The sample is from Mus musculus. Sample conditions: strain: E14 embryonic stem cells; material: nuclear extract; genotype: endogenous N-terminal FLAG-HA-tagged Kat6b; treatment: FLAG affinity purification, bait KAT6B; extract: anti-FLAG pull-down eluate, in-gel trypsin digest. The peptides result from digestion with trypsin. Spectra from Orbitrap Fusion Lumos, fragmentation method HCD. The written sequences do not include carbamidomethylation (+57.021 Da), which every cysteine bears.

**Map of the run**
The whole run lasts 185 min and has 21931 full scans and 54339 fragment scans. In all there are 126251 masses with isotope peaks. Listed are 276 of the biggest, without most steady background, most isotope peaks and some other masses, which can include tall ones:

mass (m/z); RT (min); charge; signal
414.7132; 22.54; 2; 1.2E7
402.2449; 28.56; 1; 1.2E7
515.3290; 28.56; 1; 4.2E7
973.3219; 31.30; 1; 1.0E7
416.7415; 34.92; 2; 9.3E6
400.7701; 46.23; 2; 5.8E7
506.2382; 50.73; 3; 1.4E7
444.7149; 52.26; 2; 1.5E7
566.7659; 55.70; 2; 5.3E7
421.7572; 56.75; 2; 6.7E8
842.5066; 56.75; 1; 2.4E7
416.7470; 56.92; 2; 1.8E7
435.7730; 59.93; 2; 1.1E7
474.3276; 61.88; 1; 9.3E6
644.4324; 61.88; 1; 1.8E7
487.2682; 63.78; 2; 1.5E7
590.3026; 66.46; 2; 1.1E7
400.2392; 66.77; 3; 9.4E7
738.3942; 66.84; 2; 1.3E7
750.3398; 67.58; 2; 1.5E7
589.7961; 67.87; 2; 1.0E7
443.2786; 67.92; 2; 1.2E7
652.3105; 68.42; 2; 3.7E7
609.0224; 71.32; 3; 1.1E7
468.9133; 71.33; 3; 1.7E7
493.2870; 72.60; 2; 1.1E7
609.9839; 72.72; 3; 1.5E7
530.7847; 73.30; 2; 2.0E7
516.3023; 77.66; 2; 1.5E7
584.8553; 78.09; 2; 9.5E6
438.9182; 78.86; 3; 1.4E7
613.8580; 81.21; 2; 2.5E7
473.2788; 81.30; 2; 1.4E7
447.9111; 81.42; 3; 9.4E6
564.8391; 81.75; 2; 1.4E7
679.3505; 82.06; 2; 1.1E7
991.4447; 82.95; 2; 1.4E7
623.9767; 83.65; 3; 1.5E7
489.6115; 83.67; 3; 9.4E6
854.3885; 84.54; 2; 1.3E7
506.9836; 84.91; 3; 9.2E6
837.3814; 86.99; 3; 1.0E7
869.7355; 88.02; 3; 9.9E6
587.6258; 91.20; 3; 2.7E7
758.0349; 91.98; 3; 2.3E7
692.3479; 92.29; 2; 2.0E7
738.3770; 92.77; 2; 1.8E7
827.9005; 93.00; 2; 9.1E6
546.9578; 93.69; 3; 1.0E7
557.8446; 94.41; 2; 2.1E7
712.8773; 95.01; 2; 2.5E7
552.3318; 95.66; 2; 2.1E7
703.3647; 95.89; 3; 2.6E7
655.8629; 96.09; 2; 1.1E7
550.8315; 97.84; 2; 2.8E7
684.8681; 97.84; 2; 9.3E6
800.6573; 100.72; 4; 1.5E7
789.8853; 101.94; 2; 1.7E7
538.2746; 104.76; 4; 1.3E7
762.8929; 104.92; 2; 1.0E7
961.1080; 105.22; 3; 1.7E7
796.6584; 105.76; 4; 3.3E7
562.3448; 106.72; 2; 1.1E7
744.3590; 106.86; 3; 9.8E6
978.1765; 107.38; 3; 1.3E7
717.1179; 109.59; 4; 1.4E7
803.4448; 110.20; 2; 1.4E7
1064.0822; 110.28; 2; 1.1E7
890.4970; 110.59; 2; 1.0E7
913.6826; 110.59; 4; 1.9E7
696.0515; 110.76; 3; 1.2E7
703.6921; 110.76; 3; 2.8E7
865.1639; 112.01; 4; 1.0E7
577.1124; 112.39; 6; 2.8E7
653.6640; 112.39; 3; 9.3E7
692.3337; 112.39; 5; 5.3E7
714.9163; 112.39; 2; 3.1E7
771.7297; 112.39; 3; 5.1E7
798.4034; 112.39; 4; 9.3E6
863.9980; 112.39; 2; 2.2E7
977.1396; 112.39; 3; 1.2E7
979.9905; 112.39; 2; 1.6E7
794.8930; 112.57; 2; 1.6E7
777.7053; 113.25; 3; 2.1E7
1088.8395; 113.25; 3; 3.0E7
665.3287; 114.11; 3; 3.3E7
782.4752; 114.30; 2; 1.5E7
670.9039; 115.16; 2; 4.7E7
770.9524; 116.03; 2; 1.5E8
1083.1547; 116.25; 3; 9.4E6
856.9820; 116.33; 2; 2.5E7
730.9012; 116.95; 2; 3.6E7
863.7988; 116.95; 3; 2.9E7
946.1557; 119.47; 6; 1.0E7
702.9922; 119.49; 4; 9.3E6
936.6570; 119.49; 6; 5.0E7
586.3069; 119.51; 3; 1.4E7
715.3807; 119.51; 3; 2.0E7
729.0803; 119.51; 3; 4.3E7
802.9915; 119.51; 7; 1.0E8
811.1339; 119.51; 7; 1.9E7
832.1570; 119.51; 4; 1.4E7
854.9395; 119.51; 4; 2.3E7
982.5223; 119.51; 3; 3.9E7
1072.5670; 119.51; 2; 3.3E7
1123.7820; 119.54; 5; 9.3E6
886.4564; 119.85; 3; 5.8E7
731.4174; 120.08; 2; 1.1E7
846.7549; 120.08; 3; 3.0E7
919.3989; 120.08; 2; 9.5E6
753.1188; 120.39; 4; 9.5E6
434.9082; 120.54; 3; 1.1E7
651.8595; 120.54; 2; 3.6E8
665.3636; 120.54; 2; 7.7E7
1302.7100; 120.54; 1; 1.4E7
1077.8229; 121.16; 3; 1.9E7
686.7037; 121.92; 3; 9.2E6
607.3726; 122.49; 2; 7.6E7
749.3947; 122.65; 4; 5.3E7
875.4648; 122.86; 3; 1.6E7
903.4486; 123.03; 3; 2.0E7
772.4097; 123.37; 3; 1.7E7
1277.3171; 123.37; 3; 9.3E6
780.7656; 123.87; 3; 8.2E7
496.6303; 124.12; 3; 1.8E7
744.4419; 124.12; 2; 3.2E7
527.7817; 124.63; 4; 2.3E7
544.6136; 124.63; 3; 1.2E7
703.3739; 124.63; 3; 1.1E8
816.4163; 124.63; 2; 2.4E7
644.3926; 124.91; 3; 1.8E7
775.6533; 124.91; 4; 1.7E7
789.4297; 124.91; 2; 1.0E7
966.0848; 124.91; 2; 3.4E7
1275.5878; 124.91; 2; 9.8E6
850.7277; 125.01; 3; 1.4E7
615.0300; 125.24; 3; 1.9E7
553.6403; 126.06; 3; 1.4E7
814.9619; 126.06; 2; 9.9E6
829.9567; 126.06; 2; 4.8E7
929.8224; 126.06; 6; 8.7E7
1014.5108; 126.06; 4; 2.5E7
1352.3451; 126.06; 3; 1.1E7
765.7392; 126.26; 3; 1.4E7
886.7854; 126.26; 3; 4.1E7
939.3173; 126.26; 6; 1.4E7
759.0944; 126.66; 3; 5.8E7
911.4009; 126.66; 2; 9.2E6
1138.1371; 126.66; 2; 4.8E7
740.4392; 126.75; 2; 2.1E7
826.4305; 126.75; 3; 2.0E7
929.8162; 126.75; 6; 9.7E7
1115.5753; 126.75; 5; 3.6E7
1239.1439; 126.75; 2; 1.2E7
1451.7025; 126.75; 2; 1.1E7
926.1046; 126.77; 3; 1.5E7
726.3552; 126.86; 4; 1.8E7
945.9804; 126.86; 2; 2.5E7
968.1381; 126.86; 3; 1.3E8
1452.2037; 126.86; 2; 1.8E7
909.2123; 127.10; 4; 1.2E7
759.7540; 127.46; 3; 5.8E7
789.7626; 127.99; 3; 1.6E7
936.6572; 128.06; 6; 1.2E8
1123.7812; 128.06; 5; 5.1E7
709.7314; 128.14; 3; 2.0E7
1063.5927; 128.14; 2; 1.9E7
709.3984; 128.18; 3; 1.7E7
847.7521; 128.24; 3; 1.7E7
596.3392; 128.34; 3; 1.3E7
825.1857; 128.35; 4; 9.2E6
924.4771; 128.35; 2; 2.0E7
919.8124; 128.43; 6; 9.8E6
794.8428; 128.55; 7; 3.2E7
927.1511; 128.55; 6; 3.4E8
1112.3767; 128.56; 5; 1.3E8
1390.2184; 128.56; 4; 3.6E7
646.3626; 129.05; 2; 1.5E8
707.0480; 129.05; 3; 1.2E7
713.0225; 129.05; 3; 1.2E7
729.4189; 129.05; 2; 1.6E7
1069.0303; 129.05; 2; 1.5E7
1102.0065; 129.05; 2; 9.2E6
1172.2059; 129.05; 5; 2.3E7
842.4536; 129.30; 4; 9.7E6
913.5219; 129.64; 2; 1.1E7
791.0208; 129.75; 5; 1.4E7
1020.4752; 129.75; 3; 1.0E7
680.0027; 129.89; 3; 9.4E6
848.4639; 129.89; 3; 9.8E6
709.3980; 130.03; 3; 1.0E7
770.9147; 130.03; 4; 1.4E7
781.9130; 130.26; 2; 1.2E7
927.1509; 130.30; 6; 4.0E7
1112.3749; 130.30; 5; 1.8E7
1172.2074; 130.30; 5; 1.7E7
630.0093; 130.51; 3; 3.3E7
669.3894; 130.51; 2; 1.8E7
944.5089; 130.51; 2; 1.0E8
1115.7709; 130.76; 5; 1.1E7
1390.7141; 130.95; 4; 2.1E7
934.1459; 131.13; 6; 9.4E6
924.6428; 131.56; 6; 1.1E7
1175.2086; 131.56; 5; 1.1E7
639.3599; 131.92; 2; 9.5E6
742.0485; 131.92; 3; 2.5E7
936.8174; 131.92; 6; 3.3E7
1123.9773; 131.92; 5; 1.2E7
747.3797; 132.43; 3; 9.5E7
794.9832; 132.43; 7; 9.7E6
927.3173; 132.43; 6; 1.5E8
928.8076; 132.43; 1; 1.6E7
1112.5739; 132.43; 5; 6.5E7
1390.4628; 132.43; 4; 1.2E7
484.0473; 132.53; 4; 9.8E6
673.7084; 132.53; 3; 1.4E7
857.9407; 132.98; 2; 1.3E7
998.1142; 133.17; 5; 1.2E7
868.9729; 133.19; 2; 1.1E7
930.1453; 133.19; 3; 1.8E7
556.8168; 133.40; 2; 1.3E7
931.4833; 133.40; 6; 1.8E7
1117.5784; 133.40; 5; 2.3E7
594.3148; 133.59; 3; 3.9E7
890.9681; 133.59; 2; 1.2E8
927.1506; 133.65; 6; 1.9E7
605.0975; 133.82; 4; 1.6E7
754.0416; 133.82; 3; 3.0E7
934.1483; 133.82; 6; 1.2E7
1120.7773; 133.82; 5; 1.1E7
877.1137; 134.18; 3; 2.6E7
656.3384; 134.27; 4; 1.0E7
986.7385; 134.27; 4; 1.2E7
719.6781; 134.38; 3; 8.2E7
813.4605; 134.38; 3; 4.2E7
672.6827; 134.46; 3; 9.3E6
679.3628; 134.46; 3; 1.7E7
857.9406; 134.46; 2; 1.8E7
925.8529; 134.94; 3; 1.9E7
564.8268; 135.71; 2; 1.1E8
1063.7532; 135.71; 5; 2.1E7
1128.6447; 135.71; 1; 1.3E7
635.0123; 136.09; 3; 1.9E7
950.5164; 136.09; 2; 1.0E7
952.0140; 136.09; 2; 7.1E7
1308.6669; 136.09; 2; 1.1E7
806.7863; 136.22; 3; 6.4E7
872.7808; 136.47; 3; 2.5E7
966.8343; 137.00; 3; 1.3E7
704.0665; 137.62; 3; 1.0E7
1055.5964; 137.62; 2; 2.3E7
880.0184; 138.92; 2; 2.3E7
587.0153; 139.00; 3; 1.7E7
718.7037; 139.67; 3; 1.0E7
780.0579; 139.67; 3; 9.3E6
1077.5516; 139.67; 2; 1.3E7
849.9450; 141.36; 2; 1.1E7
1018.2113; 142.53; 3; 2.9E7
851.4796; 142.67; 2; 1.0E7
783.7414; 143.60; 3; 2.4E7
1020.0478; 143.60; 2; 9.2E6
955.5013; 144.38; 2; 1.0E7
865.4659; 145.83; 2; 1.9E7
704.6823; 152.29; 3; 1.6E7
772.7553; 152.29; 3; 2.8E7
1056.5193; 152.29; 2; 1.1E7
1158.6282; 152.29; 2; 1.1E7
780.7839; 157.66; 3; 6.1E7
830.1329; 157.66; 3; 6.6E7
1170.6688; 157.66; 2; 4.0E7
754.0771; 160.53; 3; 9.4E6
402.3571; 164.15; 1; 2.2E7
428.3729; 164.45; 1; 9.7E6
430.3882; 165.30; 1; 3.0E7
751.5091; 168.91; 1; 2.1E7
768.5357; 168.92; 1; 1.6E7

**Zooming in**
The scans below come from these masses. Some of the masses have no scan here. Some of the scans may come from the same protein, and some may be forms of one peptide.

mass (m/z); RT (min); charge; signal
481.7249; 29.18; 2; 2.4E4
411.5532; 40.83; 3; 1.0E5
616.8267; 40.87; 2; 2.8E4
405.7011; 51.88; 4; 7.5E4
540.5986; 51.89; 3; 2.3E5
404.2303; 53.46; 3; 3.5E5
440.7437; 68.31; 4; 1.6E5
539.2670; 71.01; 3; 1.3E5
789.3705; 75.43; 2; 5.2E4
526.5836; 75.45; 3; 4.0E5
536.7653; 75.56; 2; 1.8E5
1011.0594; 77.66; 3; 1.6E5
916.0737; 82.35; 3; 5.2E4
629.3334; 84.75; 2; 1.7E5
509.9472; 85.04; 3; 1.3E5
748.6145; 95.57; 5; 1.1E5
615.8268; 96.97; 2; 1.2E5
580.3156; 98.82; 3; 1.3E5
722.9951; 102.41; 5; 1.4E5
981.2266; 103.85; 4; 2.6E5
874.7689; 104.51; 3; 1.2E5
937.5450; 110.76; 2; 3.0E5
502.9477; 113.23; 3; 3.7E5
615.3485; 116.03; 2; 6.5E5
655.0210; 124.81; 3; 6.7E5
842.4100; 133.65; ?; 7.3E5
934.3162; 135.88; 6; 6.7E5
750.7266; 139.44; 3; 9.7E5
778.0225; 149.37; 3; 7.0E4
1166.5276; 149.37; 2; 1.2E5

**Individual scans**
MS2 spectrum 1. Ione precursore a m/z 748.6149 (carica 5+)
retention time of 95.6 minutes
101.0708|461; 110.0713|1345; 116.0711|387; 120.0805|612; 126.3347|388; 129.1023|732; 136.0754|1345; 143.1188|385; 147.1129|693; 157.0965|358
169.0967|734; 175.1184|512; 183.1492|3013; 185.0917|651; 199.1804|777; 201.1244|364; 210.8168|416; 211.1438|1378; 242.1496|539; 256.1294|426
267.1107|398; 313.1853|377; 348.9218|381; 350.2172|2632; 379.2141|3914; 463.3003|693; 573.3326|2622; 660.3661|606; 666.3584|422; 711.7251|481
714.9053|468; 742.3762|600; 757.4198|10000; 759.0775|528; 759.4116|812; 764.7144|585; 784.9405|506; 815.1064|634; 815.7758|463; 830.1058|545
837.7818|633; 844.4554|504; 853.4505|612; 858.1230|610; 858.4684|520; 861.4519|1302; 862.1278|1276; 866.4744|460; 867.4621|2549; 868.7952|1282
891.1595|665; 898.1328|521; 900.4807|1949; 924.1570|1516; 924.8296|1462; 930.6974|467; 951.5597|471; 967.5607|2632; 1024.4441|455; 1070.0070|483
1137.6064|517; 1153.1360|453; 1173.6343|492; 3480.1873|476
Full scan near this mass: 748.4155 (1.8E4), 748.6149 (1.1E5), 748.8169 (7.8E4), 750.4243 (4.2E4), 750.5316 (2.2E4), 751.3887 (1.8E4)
Best hit: LVHINTTALLEHPEYKGPFLPASAVAPIPSPSNKK via the M+2 peak 90%
Source protein: FAST kinase domain-containing protein 4 (Tbrg4, Q91YM4)
Fragment ions: {"110.07": "imm(H)", "120.08": "imm(F)", "129.10": "y(1)-H2O", "136.08": "imm(Y)", "147.11": "y(1)", "157.10": "PS-CO internal", "169.10": "PA internal", "183.15": "LP-CO internal", "185.09": "PS internal", "211.14": "LP internal", "242.15": "AVA internal", "256.13": "PAS internal", "350.22": "b(3)", "379.21": "y(7)++", "463.30": "b(4)", "573.33": "y(5)", "660.37": "y(6)", "757.42": "y(7)", "784.94": "b(14)++", "867.46": "b(24)+++", "900.48": "b(25)+++", "924.16": "b(26)+++", "967.56": "y(9)", "1137.61": "b(20)++"}

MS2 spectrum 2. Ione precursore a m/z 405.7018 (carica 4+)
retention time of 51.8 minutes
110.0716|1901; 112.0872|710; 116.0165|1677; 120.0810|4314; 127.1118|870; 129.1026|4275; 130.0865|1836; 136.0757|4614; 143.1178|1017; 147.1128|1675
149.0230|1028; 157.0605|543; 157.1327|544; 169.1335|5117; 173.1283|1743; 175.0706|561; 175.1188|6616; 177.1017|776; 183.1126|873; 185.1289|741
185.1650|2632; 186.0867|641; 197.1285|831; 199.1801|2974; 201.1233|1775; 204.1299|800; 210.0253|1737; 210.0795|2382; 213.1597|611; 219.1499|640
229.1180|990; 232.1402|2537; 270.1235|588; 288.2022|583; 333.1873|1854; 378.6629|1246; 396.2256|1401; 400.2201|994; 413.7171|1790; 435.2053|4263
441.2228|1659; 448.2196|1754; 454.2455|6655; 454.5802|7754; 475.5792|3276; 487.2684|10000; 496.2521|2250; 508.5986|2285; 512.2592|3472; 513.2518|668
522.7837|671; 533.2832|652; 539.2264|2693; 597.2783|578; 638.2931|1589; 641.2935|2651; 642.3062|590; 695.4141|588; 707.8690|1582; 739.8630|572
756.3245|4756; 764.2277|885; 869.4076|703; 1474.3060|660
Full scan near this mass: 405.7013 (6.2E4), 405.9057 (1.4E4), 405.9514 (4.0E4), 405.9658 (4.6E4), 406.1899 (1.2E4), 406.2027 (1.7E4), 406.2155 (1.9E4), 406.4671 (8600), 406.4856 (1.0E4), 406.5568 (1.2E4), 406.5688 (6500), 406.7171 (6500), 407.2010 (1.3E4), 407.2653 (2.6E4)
Best hit: KYSCVILDEAHER 99%
Source protein: ATP-dependent RNA helicase DHX33 (Dhx33, Q80VY9)
Fragment ions: {"110.07": "imm(H)", "112.09": "imm(R-NH3)", "136.08": "imm(Y)", "175.12": "y(1)", "378.66": "y(6)++", "435.21": "y(7)++", "441.22": "y(3)", "512.26": "y(4)", "539.23": "b(4)", "638.29": "b(5)", "641.29": "y(5)", "756.32": "y(6)", "869.41": "y(7)"}

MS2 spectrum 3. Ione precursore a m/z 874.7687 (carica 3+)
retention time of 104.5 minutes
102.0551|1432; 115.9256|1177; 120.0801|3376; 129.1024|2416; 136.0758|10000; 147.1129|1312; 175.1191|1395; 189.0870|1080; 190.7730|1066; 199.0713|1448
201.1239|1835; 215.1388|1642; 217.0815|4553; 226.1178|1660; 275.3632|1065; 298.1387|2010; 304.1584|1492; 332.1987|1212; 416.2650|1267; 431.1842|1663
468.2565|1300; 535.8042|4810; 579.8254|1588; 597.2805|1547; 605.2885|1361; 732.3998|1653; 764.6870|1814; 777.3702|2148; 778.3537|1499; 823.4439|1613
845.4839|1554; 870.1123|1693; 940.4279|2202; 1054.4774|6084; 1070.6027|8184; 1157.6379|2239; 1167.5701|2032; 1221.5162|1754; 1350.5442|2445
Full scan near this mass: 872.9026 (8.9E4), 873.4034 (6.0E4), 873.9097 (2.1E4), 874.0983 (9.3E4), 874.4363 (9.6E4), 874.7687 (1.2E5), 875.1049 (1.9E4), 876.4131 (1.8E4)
Best hit: EVKEEGSPDSYELSPQLEELITK via the M+2 peak 90%
Source protein: Retinoic acid receptor gamma (Rarg, P18911)
Fragment ions: {"102.06": "a(1)", "129.10": "y(1)-H2O", "136.08": "imm(Y)", "147.11": "y(1)", "201.12": "a(2)", "215.14": "IT internal", "226.12": "PQ internal", "535.80": "y(9)++", "597.28": "b(5)-H2O", "732.40": "y(6)", "845.48": "y(7)", "1070.60": "y(9)", "1157.64": "y(10)", "1221.52": "b(11)", "1350.54": "b(12)"}

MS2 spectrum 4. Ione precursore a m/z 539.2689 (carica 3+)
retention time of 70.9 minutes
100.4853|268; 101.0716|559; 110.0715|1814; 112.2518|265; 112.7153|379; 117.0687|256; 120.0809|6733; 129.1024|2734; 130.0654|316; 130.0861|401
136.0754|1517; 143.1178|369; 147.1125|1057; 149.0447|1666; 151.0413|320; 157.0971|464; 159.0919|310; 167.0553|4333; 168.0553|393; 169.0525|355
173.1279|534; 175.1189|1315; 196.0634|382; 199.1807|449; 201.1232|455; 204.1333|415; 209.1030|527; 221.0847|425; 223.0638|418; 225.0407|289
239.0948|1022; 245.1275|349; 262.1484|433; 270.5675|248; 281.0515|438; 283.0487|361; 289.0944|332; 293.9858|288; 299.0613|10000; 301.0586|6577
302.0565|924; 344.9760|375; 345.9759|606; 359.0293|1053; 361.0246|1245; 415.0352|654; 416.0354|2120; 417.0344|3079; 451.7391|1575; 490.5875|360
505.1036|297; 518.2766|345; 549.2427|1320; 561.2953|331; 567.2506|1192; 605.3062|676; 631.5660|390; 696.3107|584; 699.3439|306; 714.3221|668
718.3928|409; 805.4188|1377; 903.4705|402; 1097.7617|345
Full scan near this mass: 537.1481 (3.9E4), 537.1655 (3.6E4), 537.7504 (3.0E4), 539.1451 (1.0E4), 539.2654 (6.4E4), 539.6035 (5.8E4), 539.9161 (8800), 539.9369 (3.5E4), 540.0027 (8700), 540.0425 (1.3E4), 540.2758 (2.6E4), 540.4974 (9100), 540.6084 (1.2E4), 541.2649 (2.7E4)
Best hit: AHQETFPSLCQLGK 99%
Source protein: Retinoic acid receptor gamma (Rarg, P18911) (or a close relative)
Fragment ions: {"101.07": "imm(Q)", "110.07": "imm(H)", "120.08": "imm(F)", "129.10": "y(1)-H2O", "130.09": "y(1)-NH3", "147.11": "y(1)", "204.13": "y(2)", "209.10": "b(2)", "451.74": "y(8)++", "549.24": "b(5)-H2O", "567.25": "b(5)", "605.31": "y(5)", "696.31": "b(6)-H2O", "699.34": "PSLCQL internal", "714.32": "b(6)", "718.39": "y(6)", "805.42": "y(7)"}

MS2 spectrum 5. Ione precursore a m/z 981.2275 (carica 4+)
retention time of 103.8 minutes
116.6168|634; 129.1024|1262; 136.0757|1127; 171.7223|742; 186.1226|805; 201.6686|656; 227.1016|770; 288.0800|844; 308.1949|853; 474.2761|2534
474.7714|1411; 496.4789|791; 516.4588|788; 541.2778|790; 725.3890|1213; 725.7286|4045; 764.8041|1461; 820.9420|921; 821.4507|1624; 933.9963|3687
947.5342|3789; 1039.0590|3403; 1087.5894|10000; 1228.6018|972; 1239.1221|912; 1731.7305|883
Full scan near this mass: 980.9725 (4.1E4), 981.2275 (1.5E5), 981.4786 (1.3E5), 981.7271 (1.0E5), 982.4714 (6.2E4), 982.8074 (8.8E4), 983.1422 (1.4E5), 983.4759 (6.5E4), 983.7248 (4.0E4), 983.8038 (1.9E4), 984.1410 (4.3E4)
Best hit: unknown

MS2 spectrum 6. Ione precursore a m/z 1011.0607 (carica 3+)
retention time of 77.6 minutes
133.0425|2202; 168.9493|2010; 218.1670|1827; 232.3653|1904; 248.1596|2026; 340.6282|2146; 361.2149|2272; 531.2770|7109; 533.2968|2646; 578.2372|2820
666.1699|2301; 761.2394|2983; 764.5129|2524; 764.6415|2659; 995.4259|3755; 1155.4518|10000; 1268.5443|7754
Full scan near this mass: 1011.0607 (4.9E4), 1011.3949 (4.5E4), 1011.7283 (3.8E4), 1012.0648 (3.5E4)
Best hit: DKEDDGGEDDDANCNLICGDEYGPETK 60%
Source protein: ATP-dependent RNA helicase A (Dhx9, O70133), if the peptide is right
Fragment ions: {"133.04": "imm(C(cam))", "248.16": "y(2)", "531.28": "y(5)", "578.24": "y(10)++", "995.43": "y(9)", "1155.45": "y(10)", "1268.54": "y(11)"}

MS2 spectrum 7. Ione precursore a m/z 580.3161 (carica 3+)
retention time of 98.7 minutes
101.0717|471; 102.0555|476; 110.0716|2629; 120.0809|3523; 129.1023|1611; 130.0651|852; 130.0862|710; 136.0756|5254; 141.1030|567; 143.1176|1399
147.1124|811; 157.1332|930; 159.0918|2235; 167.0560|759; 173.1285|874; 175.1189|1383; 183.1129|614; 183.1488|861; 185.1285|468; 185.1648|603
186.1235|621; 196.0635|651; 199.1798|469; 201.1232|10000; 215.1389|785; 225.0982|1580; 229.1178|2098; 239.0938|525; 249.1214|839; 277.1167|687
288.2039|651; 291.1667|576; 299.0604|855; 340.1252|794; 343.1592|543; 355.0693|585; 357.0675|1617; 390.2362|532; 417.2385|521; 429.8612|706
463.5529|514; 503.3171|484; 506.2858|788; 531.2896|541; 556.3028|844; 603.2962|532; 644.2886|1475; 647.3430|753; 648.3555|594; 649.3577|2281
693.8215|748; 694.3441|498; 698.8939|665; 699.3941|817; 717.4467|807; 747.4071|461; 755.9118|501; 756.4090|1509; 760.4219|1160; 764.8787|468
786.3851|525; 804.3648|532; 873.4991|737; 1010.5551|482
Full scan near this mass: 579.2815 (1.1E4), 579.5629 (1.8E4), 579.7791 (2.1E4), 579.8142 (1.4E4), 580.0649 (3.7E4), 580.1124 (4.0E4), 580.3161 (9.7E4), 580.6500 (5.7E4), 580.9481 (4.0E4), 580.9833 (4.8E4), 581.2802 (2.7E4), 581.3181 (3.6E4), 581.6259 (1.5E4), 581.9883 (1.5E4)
Best hit: DLNVSVTHLIAGEVGSK 99%
Source protein: DNA topoisomerase 2-binding protein 1 (Topbp1, Q6ZQF0)
Fragment ions: {"102.06": "imm(E)", "110.07": "imm(H)", "129.10": "y(1)-H2O", "130.09": "y(1)-NH3", "147.11": "y(1)", "201.12": "a(2)", "229.12": "b(2)", "291.17": "y(3)", "343.16": "b(3)", "390.24": "y(4)", "556.30": "y(11)++", "647.34": "y(7)", "649.36": "y(13)++", "698.89": "y(14)++", "699.39": "y(14)++ 13C", "747.41": "y(15)-NH3++", "755.91": "y(15)++", "760.42": "y(8)", "873.50": "y(9)", "1010.56": "y(10)"}

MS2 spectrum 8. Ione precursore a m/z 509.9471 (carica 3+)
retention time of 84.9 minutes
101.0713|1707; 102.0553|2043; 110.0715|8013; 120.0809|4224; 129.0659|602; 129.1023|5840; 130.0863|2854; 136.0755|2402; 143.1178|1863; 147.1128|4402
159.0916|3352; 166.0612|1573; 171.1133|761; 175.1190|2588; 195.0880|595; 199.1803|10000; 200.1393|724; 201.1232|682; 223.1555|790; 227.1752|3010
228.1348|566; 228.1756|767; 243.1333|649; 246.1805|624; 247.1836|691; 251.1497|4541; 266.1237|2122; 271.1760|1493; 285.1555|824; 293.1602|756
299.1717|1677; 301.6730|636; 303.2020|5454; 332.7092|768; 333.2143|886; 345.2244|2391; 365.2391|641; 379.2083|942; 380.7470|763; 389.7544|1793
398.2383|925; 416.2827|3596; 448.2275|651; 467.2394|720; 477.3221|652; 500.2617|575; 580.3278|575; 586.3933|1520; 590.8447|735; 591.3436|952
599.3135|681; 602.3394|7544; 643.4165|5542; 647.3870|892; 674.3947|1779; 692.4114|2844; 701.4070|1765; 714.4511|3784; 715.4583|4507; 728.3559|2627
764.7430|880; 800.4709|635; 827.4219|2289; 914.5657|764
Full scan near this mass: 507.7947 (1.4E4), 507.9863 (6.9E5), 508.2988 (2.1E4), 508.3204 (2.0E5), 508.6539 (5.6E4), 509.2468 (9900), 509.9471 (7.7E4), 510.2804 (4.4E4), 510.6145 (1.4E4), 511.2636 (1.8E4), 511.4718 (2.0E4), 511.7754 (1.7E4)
Best hit: AKGDGAVEVVWAGLR 99%
Source protein: Paralemmin-3 (Palm3, A2TJV2)
Fragment ions: {"102.06": "imm(E)", "120.08": "b(3)-H2O++", "159.09": "imm(W)", "175.12": "y(1)", "200.14": "b(2)", "228.13": "GAV internal", "271.18": "y(2)-NH3", "293.16": "y(5)-NH3++", "301.67": "y(5)++", "345.22": "y(3)", "599.31": "b(7)", "602.34": "y(5)", "701.41": "y(6)", "728.36": "b(8)", "800.47": "y(7)", "827.42": "b(9)"}

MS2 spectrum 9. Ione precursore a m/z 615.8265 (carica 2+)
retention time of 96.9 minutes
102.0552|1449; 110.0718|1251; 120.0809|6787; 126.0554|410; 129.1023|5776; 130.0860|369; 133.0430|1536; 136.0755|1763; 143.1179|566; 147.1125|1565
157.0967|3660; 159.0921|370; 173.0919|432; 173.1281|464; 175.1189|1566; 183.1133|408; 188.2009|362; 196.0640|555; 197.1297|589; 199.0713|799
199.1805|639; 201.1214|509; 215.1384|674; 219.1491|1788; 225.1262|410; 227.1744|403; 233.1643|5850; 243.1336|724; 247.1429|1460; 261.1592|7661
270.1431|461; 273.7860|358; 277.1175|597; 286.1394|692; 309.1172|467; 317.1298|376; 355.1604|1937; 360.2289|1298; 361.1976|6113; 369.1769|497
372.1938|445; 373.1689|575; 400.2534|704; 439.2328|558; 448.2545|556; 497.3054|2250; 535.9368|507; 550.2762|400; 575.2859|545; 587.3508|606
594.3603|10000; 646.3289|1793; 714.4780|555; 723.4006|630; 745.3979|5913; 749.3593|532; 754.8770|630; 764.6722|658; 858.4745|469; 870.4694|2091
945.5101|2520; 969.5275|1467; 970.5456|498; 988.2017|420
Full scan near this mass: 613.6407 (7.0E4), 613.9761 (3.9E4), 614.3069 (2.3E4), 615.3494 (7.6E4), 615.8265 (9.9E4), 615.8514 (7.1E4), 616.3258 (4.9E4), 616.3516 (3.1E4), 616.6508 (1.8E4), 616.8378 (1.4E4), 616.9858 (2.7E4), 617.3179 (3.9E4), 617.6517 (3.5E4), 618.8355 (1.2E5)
Best hit: GVESIVAVDWR 99%
Source protein: Eukaryotic translation initiation factor 2D (Eif2d, Q61211)
Fragment ions: {"102.06": "imm(E)", "129.10": "a(2)", "157.10": "b(2)", "159.09": "imm(W)", "175.12": "y(1)", "286.14": "b(3)", "355.16": "b(4)-H2O", "361.20": "y(2)", "373.17": "b(4)", "575.29": "y(4)", "646.33": "y(5)", "745.40": "y(6)", "858.47": "y(7)", "945.51": "y(8)"}
Another precursor seems to contribute: IFVFEPPPGVK/2 at m/z 615.35, with y(1) 147.11, b(2) 261.16, b(3) 360.23, y(4) 400.25, y(5) 497.31, y(6) 594.36, y(7) 723.40, y(8) 870.47

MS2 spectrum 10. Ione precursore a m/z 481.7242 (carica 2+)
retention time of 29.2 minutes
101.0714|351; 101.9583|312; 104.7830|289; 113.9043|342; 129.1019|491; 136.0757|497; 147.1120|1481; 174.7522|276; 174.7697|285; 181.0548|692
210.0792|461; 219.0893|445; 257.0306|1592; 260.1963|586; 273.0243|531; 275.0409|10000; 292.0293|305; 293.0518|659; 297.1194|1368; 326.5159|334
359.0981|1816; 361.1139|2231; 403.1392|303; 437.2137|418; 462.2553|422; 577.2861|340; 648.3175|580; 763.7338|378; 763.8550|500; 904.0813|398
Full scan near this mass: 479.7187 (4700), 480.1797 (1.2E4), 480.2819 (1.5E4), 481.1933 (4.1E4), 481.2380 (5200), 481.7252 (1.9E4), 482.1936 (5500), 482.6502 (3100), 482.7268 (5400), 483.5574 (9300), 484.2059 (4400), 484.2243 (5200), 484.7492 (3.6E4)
Best hit: EGQADSDLK 99%
Source protein: Probable ATP-dependent RNA helicase DDX27 (Ddx27, Q921N6)
Fragment ions: {"101.07": "imm(Q)", "129.10": "y(1)-H2O", "147.11": "y(1)", "260.20": "y(2)", "297.12": "b(3)-H2O", "462.26": "y(4)", "577.29": "y(5)", "648.32": "y(6)"}

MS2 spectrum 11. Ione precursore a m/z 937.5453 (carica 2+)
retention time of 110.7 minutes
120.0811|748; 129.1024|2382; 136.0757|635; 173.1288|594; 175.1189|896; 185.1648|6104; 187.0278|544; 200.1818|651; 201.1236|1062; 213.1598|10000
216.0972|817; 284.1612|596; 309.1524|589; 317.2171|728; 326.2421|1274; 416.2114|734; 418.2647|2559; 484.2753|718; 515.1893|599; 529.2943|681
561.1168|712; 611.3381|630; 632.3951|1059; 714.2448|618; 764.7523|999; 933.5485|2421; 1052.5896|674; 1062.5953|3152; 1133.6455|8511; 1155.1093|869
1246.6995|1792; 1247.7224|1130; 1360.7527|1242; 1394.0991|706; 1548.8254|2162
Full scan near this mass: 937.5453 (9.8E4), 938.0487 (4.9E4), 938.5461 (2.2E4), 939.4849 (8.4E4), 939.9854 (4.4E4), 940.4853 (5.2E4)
Best hit: VIISTNIAETSITITGIK 99%
Source protein: ATP-dependent RNA helicase DHX33 (Dhx33, Q80VY9)
Fragment ions: {"129.10": "y(1)-H2O", "173.13": "IS-CO internal", "185.16": "a(2)", "201.12": "IS internal", "213.16": "b(2)", "216.10": "TN internal", "317.22": "y(3)", "326.24": "b(3)", "416.21": "ISTN internal", "418.26": "y(4)", "611.34": "b(6)-NH3", "632.40": "y(6)", "933.55": "y(9)", "1062.60": "y(10)", "1133.65": "y(11)", "1360.75": "y(13)", "1548.83": "y(15)"}

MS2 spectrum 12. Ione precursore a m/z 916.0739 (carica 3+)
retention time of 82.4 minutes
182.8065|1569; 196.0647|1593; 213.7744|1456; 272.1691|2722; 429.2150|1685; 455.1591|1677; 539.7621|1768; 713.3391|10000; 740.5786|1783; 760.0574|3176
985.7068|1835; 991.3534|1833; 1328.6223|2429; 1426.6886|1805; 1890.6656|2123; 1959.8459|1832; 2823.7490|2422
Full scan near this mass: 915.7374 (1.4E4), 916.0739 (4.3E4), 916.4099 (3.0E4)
Best hit: ANEGAEFQAEDASPPGATVCVQDEPR via the M+1 peak 60%
Source protein: Paralemmin-3 (Palm3, A2TJV2), if the peptide is right
Fragment ions: {"272.17": "y(2)", "713.34": "y(13)++", "1328.62": "y(12)"}

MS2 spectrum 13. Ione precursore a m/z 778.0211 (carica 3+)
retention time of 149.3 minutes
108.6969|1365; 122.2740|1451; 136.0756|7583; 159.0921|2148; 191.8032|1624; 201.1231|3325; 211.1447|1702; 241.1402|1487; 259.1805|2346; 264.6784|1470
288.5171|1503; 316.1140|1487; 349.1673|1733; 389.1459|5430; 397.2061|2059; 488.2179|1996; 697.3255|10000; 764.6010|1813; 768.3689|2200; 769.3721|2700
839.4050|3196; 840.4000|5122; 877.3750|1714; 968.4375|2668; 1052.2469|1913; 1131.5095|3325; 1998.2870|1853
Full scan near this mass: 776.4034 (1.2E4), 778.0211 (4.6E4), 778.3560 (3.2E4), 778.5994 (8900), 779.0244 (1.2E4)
Best hit: DLCVVDAEWLYEAAPDYFR 90%
Source protein: ATP-dependent RNA helicase DHX33 (Dhx33, Q80VY9)
Fragment ions: {"136.08": "imm(Y)", "159.09": "imm(W)", "201.12": "a(2)", "316.11": "DAE internal", "349.17": "y(5)++", "389.15": "b(3)", "488.22": "b(4)", "697.33": "y(5)", "768.37": "y(6)", "839.41": "y(7)", "968.44": "y(8)", "1131.51": "y(9)"}

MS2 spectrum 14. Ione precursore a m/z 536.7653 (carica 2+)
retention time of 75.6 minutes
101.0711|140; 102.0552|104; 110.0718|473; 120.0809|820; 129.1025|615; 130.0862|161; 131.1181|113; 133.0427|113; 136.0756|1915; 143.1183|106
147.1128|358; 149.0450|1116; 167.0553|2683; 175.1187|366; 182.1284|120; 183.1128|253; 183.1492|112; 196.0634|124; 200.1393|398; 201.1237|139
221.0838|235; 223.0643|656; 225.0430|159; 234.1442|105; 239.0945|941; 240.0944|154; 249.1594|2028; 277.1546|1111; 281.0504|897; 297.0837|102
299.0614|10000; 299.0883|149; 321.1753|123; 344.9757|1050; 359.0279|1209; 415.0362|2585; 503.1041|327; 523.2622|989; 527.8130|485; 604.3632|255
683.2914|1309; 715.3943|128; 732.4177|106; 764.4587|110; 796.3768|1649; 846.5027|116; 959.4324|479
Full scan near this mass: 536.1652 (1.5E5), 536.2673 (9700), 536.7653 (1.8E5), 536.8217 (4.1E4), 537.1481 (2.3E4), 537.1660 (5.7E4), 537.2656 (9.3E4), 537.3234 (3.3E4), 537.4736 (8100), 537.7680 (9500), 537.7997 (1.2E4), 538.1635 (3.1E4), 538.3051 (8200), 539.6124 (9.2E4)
Best hit: IYLCGFSGR 99%
Source protein: DNA topoisomerase 2-binding protein 1 (Topbp1, Q6ZQF0)
Fragment ions: {"120.08": "imm(F)", "133.04": "imm(C(cam))", "136.08": "imm(Y)", "175.12": "y(1)", "249.16": "a(2)", "277.15": "b(2)", "523.26": "y(5)", "683.29": "y(6)", "796.38": "y(7)", "959.43": "y(8)"}

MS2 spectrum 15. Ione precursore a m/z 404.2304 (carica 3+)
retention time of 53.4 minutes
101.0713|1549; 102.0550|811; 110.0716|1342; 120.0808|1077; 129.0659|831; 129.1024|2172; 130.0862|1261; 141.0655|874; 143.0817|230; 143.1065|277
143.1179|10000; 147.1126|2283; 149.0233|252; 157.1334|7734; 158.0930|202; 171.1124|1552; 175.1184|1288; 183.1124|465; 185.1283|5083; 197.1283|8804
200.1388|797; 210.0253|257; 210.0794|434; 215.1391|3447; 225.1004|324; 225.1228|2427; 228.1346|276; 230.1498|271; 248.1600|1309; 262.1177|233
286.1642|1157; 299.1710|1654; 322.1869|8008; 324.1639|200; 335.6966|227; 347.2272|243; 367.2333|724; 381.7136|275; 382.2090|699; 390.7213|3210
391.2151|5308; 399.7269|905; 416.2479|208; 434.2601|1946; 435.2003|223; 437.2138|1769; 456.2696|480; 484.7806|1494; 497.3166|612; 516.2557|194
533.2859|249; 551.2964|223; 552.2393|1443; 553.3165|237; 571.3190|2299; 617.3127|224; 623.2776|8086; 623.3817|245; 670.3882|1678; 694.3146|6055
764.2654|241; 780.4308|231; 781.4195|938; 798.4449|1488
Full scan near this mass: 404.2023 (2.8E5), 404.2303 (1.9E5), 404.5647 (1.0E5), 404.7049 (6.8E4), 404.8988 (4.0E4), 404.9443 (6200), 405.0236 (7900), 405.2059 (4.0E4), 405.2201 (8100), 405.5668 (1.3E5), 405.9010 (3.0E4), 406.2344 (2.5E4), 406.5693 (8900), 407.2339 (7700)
Best hit: ELGIQVHSVTK 99%
Source protein: Probable ATP-dependent RNA helicase DDX27 (Ddx27, Q921N6)
Fragment ions: {"101.07": "imm(Q)", "102.06": "a(1)", "110.07": "imm(H)", "129.10": "y(1)-H2O", "130.09": "y(1)-NH3", "147.11": "y(1)", "215.14": "a(2)", "225.12": "b(2)-H2O", "230.15": "y(2)-H2O", "248.16": "y(2)", "286.16": "y(5)++", "299.17": "GIQ internal", "324.16": "VHS internal", "335.70": "y(6)++", "347.23": "y(3)", "390.72": "y(7)-H2O++", "391.22": "y(7)-NH3++", "399.73": "y(7)++", "416.25": "y(4)-H2O", "434.26": "y(4)", "456.27": "y(8)++", "484.78": "y(9)++", "571.32": "y(5)", "670.39": "y(6)", "780.43": "y(7)-H2O", "781.42": "y(7)-NH3", "798.44": "y(7)"}

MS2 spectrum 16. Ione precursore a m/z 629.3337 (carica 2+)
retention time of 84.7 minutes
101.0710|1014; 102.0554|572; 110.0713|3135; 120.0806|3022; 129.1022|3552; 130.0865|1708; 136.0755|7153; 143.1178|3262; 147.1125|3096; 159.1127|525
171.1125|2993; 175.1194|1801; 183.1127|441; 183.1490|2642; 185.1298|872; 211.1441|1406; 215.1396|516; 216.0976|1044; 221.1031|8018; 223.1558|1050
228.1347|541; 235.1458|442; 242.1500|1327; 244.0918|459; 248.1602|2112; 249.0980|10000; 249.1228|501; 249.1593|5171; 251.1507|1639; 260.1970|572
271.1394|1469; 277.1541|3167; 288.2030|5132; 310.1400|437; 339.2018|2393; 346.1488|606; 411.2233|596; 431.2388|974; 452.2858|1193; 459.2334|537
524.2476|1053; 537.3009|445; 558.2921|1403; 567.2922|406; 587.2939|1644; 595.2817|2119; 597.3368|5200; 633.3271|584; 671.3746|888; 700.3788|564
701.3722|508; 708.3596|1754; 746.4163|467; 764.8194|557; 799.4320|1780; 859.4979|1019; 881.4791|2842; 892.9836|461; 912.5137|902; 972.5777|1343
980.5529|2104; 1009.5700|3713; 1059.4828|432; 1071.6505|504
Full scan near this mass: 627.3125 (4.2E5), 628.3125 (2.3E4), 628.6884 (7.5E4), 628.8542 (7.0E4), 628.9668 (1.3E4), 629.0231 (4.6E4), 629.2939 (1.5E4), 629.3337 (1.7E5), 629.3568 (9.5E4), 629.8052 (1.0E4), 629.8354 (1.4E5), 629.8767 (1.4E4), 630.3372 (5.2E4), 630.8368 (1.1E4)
Best hit: (pyro)-QHPIQIFYTK 99%
Source protein: ATP-dependent RNA helicase DHX33 (Dhx33, Q80VY9)
Fragment ions: {"101.07": "imm(Q)", "110.07": "imm(H)", "120.08": "imm(F)", "129.10": "y(1)-H2O", "130.09": "y(1)-NH3", "136.08": "imm(Y)", "147.11": "y(1)", "183.15": "PI-CO internal", "211.14": "PI internal", "221.10": "a(2)", "242.15": "IQ internal", "248.16": "y(2)", "249.10": "b(2)", "339.20": "PIQ internal", "346.15": "b(3)", "411.22": "y(3)", "431.24": "a(4)", "452.29": "PIQI internal", "459.23": "b(4)", "558.29": "y(4)", "587.29": "b(5)", "671.37": "y(5)", "700.38": "b(6)", "799.43": "y(6)", "912.51": "y(7)", "1009.57": "y(8)"}

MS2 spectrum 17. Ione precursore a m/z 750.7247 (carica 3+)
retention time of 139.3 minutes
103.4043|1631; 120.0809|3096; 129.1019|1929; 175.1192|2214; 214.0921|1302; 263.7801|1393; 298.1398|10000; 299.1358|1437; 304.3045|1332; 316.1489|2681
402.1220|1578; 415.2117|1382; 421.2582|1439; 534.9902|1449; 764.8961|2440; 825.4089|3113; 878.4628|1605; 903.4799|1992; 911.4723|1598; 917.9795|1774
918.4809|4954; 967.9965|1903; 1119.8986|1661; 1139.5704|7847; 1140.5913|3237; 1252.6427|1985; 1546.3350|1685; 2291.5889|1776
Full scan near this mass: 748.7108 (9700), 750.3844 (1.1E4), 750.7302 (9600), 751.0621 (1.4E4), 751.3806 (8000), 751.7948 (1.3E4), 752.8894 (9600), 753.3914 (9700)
Best hit: DSLVFLAN(deam)HLGASVQEFFVR 65% or DSLVFLANHLGASVQEFFVR via the M+1 peak 20%
A deamidated peptide is hard to tell from a heavier isotope of the unmodified one.
Source protein: DNA topoisomerase 2-binding protein 1 (Topbp1, Q6ZQF0)
Fragment ions (first sequence): {"120.08": "imm(F)", "175.12": "y(1)", "298.14": "b(3)-H2O", "316.15": "b(3)", "415.21": "b(4)", "421.26": "y(3)", "825.41": "y(6)", "918.48": "y(16)++", "968.00": "y(17)++", "1139.57": "y(10)", "1252.64": "y(11)"}

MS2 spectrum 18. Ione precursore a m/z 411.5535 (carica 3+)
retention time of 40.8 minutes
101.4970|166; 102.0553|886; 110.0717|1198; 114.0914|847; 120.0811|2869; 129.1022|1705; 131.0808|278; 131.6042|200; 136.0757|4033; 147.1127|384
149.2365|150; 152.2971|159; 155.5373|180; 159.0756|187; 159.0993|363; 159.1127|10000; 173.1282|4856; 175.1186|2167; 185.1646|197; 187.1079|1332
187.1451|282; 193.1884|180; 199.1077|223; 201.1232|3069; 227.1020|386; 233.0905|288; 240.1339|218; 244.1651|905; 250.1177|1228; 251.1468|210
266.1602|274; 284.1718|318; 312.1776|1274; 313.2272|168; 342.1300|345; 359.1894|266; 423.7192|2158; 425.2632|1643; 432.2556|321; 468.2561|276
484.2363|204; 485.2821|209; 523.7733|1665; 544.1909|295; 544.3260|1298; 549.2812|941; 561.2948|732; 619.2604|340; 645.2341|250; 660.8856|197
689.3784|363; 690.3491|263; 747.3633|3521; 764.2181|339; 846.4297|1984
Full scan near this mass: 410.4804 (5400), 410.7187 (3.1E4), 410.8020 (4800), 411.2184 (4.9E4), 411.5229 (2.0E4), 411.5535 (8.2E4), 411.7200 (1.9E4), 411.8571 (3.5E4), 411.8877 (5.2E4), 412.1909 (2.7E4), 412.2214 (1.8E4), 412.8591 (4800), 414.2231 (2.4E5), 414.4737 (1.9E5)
Best hit: SVSLVGEEERK 99%
Source protein: Probable ATP-dependent RNA helicase DDX27 (Ddx27, Q921N6)
Fragment ions: {"102.06": "imm(E)", "129.10": "y(1)-H2O", "147.11": "y(1)", "159.11": "a(2)", "187.11": "b(2)", "423.72": "y(7)++", "432.26": "y(3)", "523.77": "y(9)++", "561.29": "y(4)", "747.36": "y(6)", "846.43": "y(7)"}

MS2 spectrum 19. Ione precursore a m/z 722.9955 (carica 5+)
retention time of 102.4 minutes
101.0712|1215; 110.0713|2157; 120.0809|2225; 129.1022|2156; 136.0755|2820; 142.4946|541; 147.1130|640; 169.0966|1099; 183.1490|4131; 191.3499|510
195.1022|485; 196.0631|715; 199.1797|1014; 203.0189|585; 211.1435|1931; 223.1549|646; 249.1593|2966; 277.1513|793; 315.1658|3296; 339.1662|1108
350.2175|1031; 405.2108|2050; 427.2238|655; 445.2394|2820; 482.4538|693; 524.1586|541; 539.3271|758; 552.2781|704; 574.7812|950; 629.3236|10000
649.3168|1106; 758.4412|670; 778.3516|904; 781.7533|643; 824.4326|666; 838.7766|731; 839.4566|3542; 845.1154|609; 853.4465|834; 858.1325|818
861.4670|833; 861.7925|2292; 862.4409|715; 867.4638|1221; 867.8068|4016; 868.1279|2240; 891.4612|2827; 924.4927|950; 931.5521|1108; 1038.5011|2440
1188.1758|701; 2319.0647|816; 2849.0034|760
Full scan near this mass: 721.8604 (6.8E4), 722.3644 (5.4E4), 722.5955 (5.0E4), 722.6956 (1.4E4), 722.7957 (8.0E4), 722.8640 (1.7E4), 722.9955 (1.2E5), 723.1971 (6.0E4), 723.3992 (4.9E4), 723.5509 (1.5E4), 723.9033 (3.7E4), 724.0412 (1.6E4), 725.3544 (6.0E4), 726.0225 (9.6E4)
Best hit: LVHINTTALLEHPEYKGPFLPASAVAPIPSPSNK via the M+2 peak 55%
Source protein: FAST kinase domain-containing protein 4 (Tbrg4, Q91YM4), if the peptide is right
Fragment ions: {"110.07": "imm(H)", "120.08": "imm(F)", "129.10": "y(1)-H2O", "136.08": "imm(Y)", "147.11": "y(1)", "315.17": "y(6)++", "350.22": "b(3)", "445.24": "y(4)", "629.32": "y(6)", "839.46": "y(8)", "867.46": "b(24)+++"}

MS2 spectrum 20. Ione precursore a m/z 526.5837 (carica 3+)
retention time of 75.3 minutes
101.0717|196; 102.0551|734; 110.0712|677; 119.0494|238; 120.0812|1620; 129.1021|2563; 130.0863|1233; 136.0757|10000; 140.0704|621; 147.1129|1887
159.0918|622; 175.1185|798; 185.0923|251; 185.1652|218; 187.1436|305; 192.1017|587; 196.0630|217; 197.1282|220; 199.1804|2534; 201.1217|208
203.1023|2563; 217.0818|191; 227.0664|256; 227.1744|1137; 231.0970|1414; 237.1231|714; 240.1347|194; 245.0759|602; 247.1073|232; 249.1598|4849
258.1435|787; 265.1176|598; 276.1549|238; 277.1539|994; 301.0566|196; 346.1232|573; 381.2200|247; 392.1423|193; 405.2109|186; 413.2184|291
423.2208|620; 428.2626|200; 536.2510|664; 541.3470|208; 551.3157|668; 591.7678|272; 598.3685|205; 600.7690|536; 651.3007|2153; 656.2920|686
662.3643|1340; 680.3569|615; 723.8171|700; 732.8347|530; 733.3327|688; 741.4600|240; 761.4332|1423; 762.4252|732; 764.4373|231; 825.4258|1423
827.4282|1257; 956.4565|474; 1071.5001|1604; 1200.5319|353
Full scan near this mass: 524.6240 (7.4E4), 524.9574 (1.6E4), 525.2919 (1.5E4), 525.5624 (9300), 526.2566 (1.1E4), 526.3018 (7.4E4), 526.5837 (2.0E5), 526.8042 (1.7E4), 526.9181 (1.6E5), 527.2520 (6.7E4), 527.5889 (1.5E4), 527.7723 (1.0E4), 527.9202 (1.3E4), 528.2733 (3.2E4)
Best hit: LYTEDEFEKFEK 99%
Source protein: ATP-dependent RNA helicase DHX33 (Dhx33, Q80VY9)
Fragment ions: {"102.06": "imm(E)", "120.08": "imm(F)", "129.10": "y(1)-H2O", "130.09": "y(1)-NH3", "136.08": "imm(Y)", "147.11": "y(1)", "203.10": "TE-CO internal", "217.08": "ED-CO internal", "227.07": "ED-H2O internal", "231.10": "TE internal", "237.12": "YT-CO internal", "245.08": "ED internal", "247.11": "YT-H2O internal", "249.16": "a(2)", "258.14": "y(2)-H2O", "265.12": "YT internal", "276.15": "y(2)", "277.15": "b(2)", "346.12": "TED internal", "392.14": "DEF internal", "405.21": "y(3)-H2O", "423.22": "y(3)", "536.25": "y(8)++", "551.32": "y(4)", "591.77": "y(9)-H2O++", "600.77": "y(9)++", "651.30": "y(10)++", "680.36": "y(5)", "723.82": "y(11)-H2O++", "732.83": "y(11)++", "733.33": "y(11)++ 13C", "827.43": "y(6)", "956.46": "y(7)", "1071.50": "y(8)", "1200.53": "y(9)"}

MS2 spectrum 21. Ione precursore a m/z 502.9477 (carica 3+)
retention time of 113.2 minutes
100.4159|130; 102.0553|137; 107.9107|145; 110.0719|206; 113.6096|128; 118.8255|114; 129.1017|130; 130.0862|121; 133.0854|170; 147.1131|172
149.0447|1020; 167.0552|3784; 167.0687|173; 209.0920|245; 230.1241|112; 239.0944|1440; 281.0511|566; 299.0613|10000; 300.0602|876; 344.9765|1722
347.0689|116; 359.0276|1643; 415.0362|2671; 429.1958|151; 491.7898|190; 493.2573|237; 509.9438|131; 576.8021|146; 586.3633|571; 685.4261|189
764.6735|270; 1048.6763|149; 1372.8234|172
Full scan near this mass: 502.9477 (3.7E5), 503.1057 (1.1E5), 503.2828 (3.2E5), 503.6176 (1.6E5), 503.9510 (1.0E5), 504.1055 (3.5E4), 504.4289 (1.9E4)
Best hit: KMAAFPLEPRFAK via the M+1 peak 30%
Source protein: ATP-dependent RNA helicase DHX33 (Dhx33, Q80VY9), if the peptide is right
Fragment ions: {"102.06": "imm(E)", "129.10": "y(1)-H2O", "130.09": "y(1)-NH3", "147.11": "y(1)", "493.26": "b(9)++"}

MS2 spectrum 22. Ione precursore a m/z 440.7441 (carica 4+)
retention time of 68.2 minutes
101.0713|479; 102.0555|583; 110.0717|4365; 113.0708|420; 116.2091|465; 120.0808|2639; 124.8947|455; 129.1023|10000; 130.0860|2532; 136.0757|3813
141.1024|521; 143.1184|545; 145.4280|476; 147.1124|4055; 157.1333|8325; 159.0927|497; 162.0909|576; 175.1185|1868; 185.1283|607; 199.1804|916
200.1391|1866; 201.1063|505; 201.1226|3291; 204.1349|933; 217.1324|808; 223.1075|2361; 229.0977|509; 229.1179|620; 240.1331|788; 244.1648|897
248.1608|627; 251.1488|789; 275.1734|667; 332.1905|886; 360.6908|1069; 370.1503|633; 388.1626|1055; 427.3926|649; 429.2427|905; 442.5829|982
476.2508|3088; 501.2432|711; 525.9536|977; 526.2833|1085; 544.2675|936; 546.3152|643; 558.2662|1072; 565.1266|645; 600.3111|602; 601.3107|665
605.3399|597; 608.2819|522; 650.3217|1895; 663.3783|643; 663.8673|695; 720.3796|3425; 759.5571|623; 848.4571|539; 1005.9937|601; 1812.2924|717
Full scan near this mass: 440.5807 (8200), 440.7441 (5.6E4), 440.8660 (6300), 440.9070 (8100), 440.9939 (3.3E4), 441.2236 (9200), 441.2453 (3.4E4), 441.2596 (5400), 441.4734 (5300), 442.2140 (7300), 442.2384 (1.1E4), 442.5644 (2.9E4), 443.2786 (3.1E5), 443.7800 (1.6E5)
Best hit: AISYHLVQKPFPMTK 99%
Source protein: FAST kinase domain-containing protein 4 (Tbrg4, Q91YM4)
Fragment ions: {"101.07": "imm(Q)", "110.07": "imm(H)", "120.08": "imm(F)", "129.10": "y(1)-H2O", "130.09": "y(1)-NH3", "136.08": "imm(Y)", "147.11": "y(1)", "157.13": "a(2)", "185.13": "b(2)", "201.12": "IS internal", "244.16": "a(3)", "248.16": "y(2)", "251.15": "HL internal", "360.69": "y(6)++", "370.15": "SYH-H2O internal", "388.16": "SYH internal", "442.58": "y(11)+++", "476.25": "y(4)", "501.24": "ISYH internal", "525.95": "y(13)+++", "526.28": "y(13)+++ 13C", "663.38": "y(11)++", "720.38": "y(6)", "848.46": "y(7)"}

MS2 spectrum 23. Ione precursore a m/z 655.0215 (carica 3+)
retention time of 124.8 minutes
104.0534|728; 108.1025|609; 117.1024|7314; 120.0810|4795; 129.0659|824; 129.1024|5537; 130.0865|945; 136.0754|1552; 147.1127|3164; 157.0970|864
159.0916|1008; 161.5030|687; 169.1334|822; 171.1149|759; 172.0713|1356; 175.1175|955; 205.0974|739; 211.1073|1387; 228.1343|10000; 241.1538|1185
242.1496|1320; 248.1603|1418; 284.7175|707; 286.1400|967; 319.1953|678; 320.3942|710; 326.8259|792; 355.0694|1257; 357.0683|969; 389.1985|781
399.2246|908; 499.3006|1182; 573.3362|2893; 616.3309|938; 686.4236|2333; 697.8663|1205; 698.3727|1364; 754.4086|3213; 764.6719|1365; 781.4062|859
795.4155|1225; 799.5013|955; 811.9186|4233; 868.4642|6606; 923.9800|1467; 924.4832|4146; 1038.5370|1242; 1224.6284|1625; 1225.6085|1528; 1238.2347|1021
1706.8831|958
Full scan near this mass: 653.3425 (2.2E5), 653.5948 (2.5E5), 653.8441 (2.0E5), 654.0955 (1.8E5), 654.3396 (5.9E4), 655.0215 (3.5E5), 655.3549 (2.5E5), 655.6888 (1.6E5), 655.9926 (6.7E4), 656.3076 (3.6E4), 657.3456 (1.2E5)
Best hit: VQLDLGLWDKFSELATK 99%
Source protein: Retinoic acid receptor gamma (Rarg, P18911)
Fragment ions: {"120.08": "imm(F)", "129.10": "y(1)-H2O", "130.09": "y(1)-NH3", "147.11": "y(1)", "159.09": "imm(W)", "211.11": "b(2)-NH3", "228.13": "b(2)", "242.15": "QL internal", "248.16": "y(2)", "286.14": "DLG internal", "319.20": "y(3)", "399.22": "LDLG internal", "697.87": "y(12)++", "698.37": "y(12)++ 13C", "754.41": "y(13)++", "795.42": "y(7)", "811.92": "y(14)++", "868.46": "y(15)++", "923.98": "y(16)-NH3++", "1038.54": "y(9)", "1224.63": "y(10)"}

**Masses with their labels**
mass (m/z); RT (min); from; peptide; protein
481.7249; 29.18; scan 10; EGQADSDLK; Ddx27
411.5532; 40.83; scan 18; SVSLVGEEERK; Ddx27
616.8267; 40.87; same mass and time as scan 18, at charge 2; SVSLVGEEERK; Ddx27
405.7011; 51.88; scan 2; KYSCVILDEAHER; Dhx33
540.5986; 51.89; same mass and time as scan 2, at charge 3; KYSCVILDEAHER; Dhx33
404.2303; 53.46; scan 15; ELGIQVHSVTK; Ddx27
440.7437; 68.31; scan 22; AISYHLVQKPFPMTK; Tbrg4
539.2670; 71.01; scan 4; AHQETFPSLCQLGK; Rarg (or a close relative)
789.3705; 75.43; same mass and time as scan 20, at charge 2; LYTEDEFEKFEK; Dhx33
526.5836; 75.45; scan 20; LYTEDEFEKFEK; Dhx33
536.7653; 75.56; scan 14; IYLCGFSGR; Topbp1
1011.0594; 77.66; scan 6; DKEDDGGEDDDANCNLICGDEYGPETK (uncertain); Dhx9, if the peptide is right
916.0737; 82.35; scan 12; ANEGAEFQAEDASPPGATVCVQDEPR via the M+1 peak (uncertain); Palm3, if the peptide is right
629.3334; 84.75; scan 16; (pyro)-QHPIQIFYTK; Dhx33
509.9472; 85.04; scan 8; AKGDGAVEVVWAGLR; Palm3
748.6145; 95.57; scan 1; LVHINTTALLEHPEYKGPFLPASAVAPIPSPSNKK via the M+2 peak; Tbrg4
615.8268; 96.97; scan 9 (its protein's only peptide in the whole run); GVESIVAVDWR; Eif2d (rests on one peptide)
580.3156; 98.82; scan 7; DLNVSVTHLIAGEVGSK; Topbp1
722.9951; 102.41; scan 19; LVHINTTALLEHPEYKGPFLPASAVAPIPSPSNK via the M+2 peak (uncertain); Tbrg4, if the peptide is right
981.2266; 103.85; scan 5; unlabelled; -
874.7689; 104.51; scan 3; EVKEEGSPDSYELSPQLEELITK via the M+2 peak; Rarg
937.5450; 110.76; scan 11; VIISTNIAETSITITGIK; Dhx33
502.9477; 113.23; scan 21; KMAAFPLEPRFAK via the M+1 peak (only a guess); Dhx33, if the peptide is right
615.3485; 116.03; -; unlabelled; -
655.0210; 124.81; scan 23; VQLDLGLWDKFSELATK; Rarg
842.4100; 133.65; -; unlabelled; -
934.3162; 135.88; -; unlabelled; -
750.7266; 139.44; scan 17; DSLVFLAN(deam)HLGASVQEFFVR (uncertain); Topbp1
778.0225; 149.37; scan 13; DLCVVDAEWLYEAAPDYFR; Dhx33
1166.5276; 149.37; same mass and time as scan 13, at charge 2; DLCVVDAEWLYEAAPDYFR; Dhx33

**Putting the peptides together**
- Scans 1 and 22: 2 peptides of FAST kinase domain-containing protein 4 (Tbrg4, Q91YM4). These scans cover residues 276-290 and 453-487 of its 630 residues. Scan 19 may belong here too.
- Scans 2, 11, 13, 16 and 20: 5 peptides of ATP-dependent RNA helicase DHX33 (Dhx33, Q80VY9). These scans cover residues 178-190, 246-255, 341-358, 408-419 and 672-690 of its 698 residues. Scan 21 may belong here too.
- Scans 3, 4 and 23: 3 peptides of Retinoic acid receptor gamma (Rarg, P18911). These scans cover residues 170-192, 196-209 and 220-236 of its 458 residues. 1 of the peptides could also come from a close relative.
- Scans 7, 14 and 17: 3 peptides of DNA topoisomerase 2-binding protein 1 (Topbp1, Q6ZQF0). These scans cover residues 138-154, 363-371 and 665-684 of its 1515 residues.
- Scans 10, 15 and 18: 3 peptides of Probable ATP-dependent RNA helicase DDX27 (Ddx27, Q921N6). These scans cover residues 113-121, 266-276 and 529-539 of its 760 residues.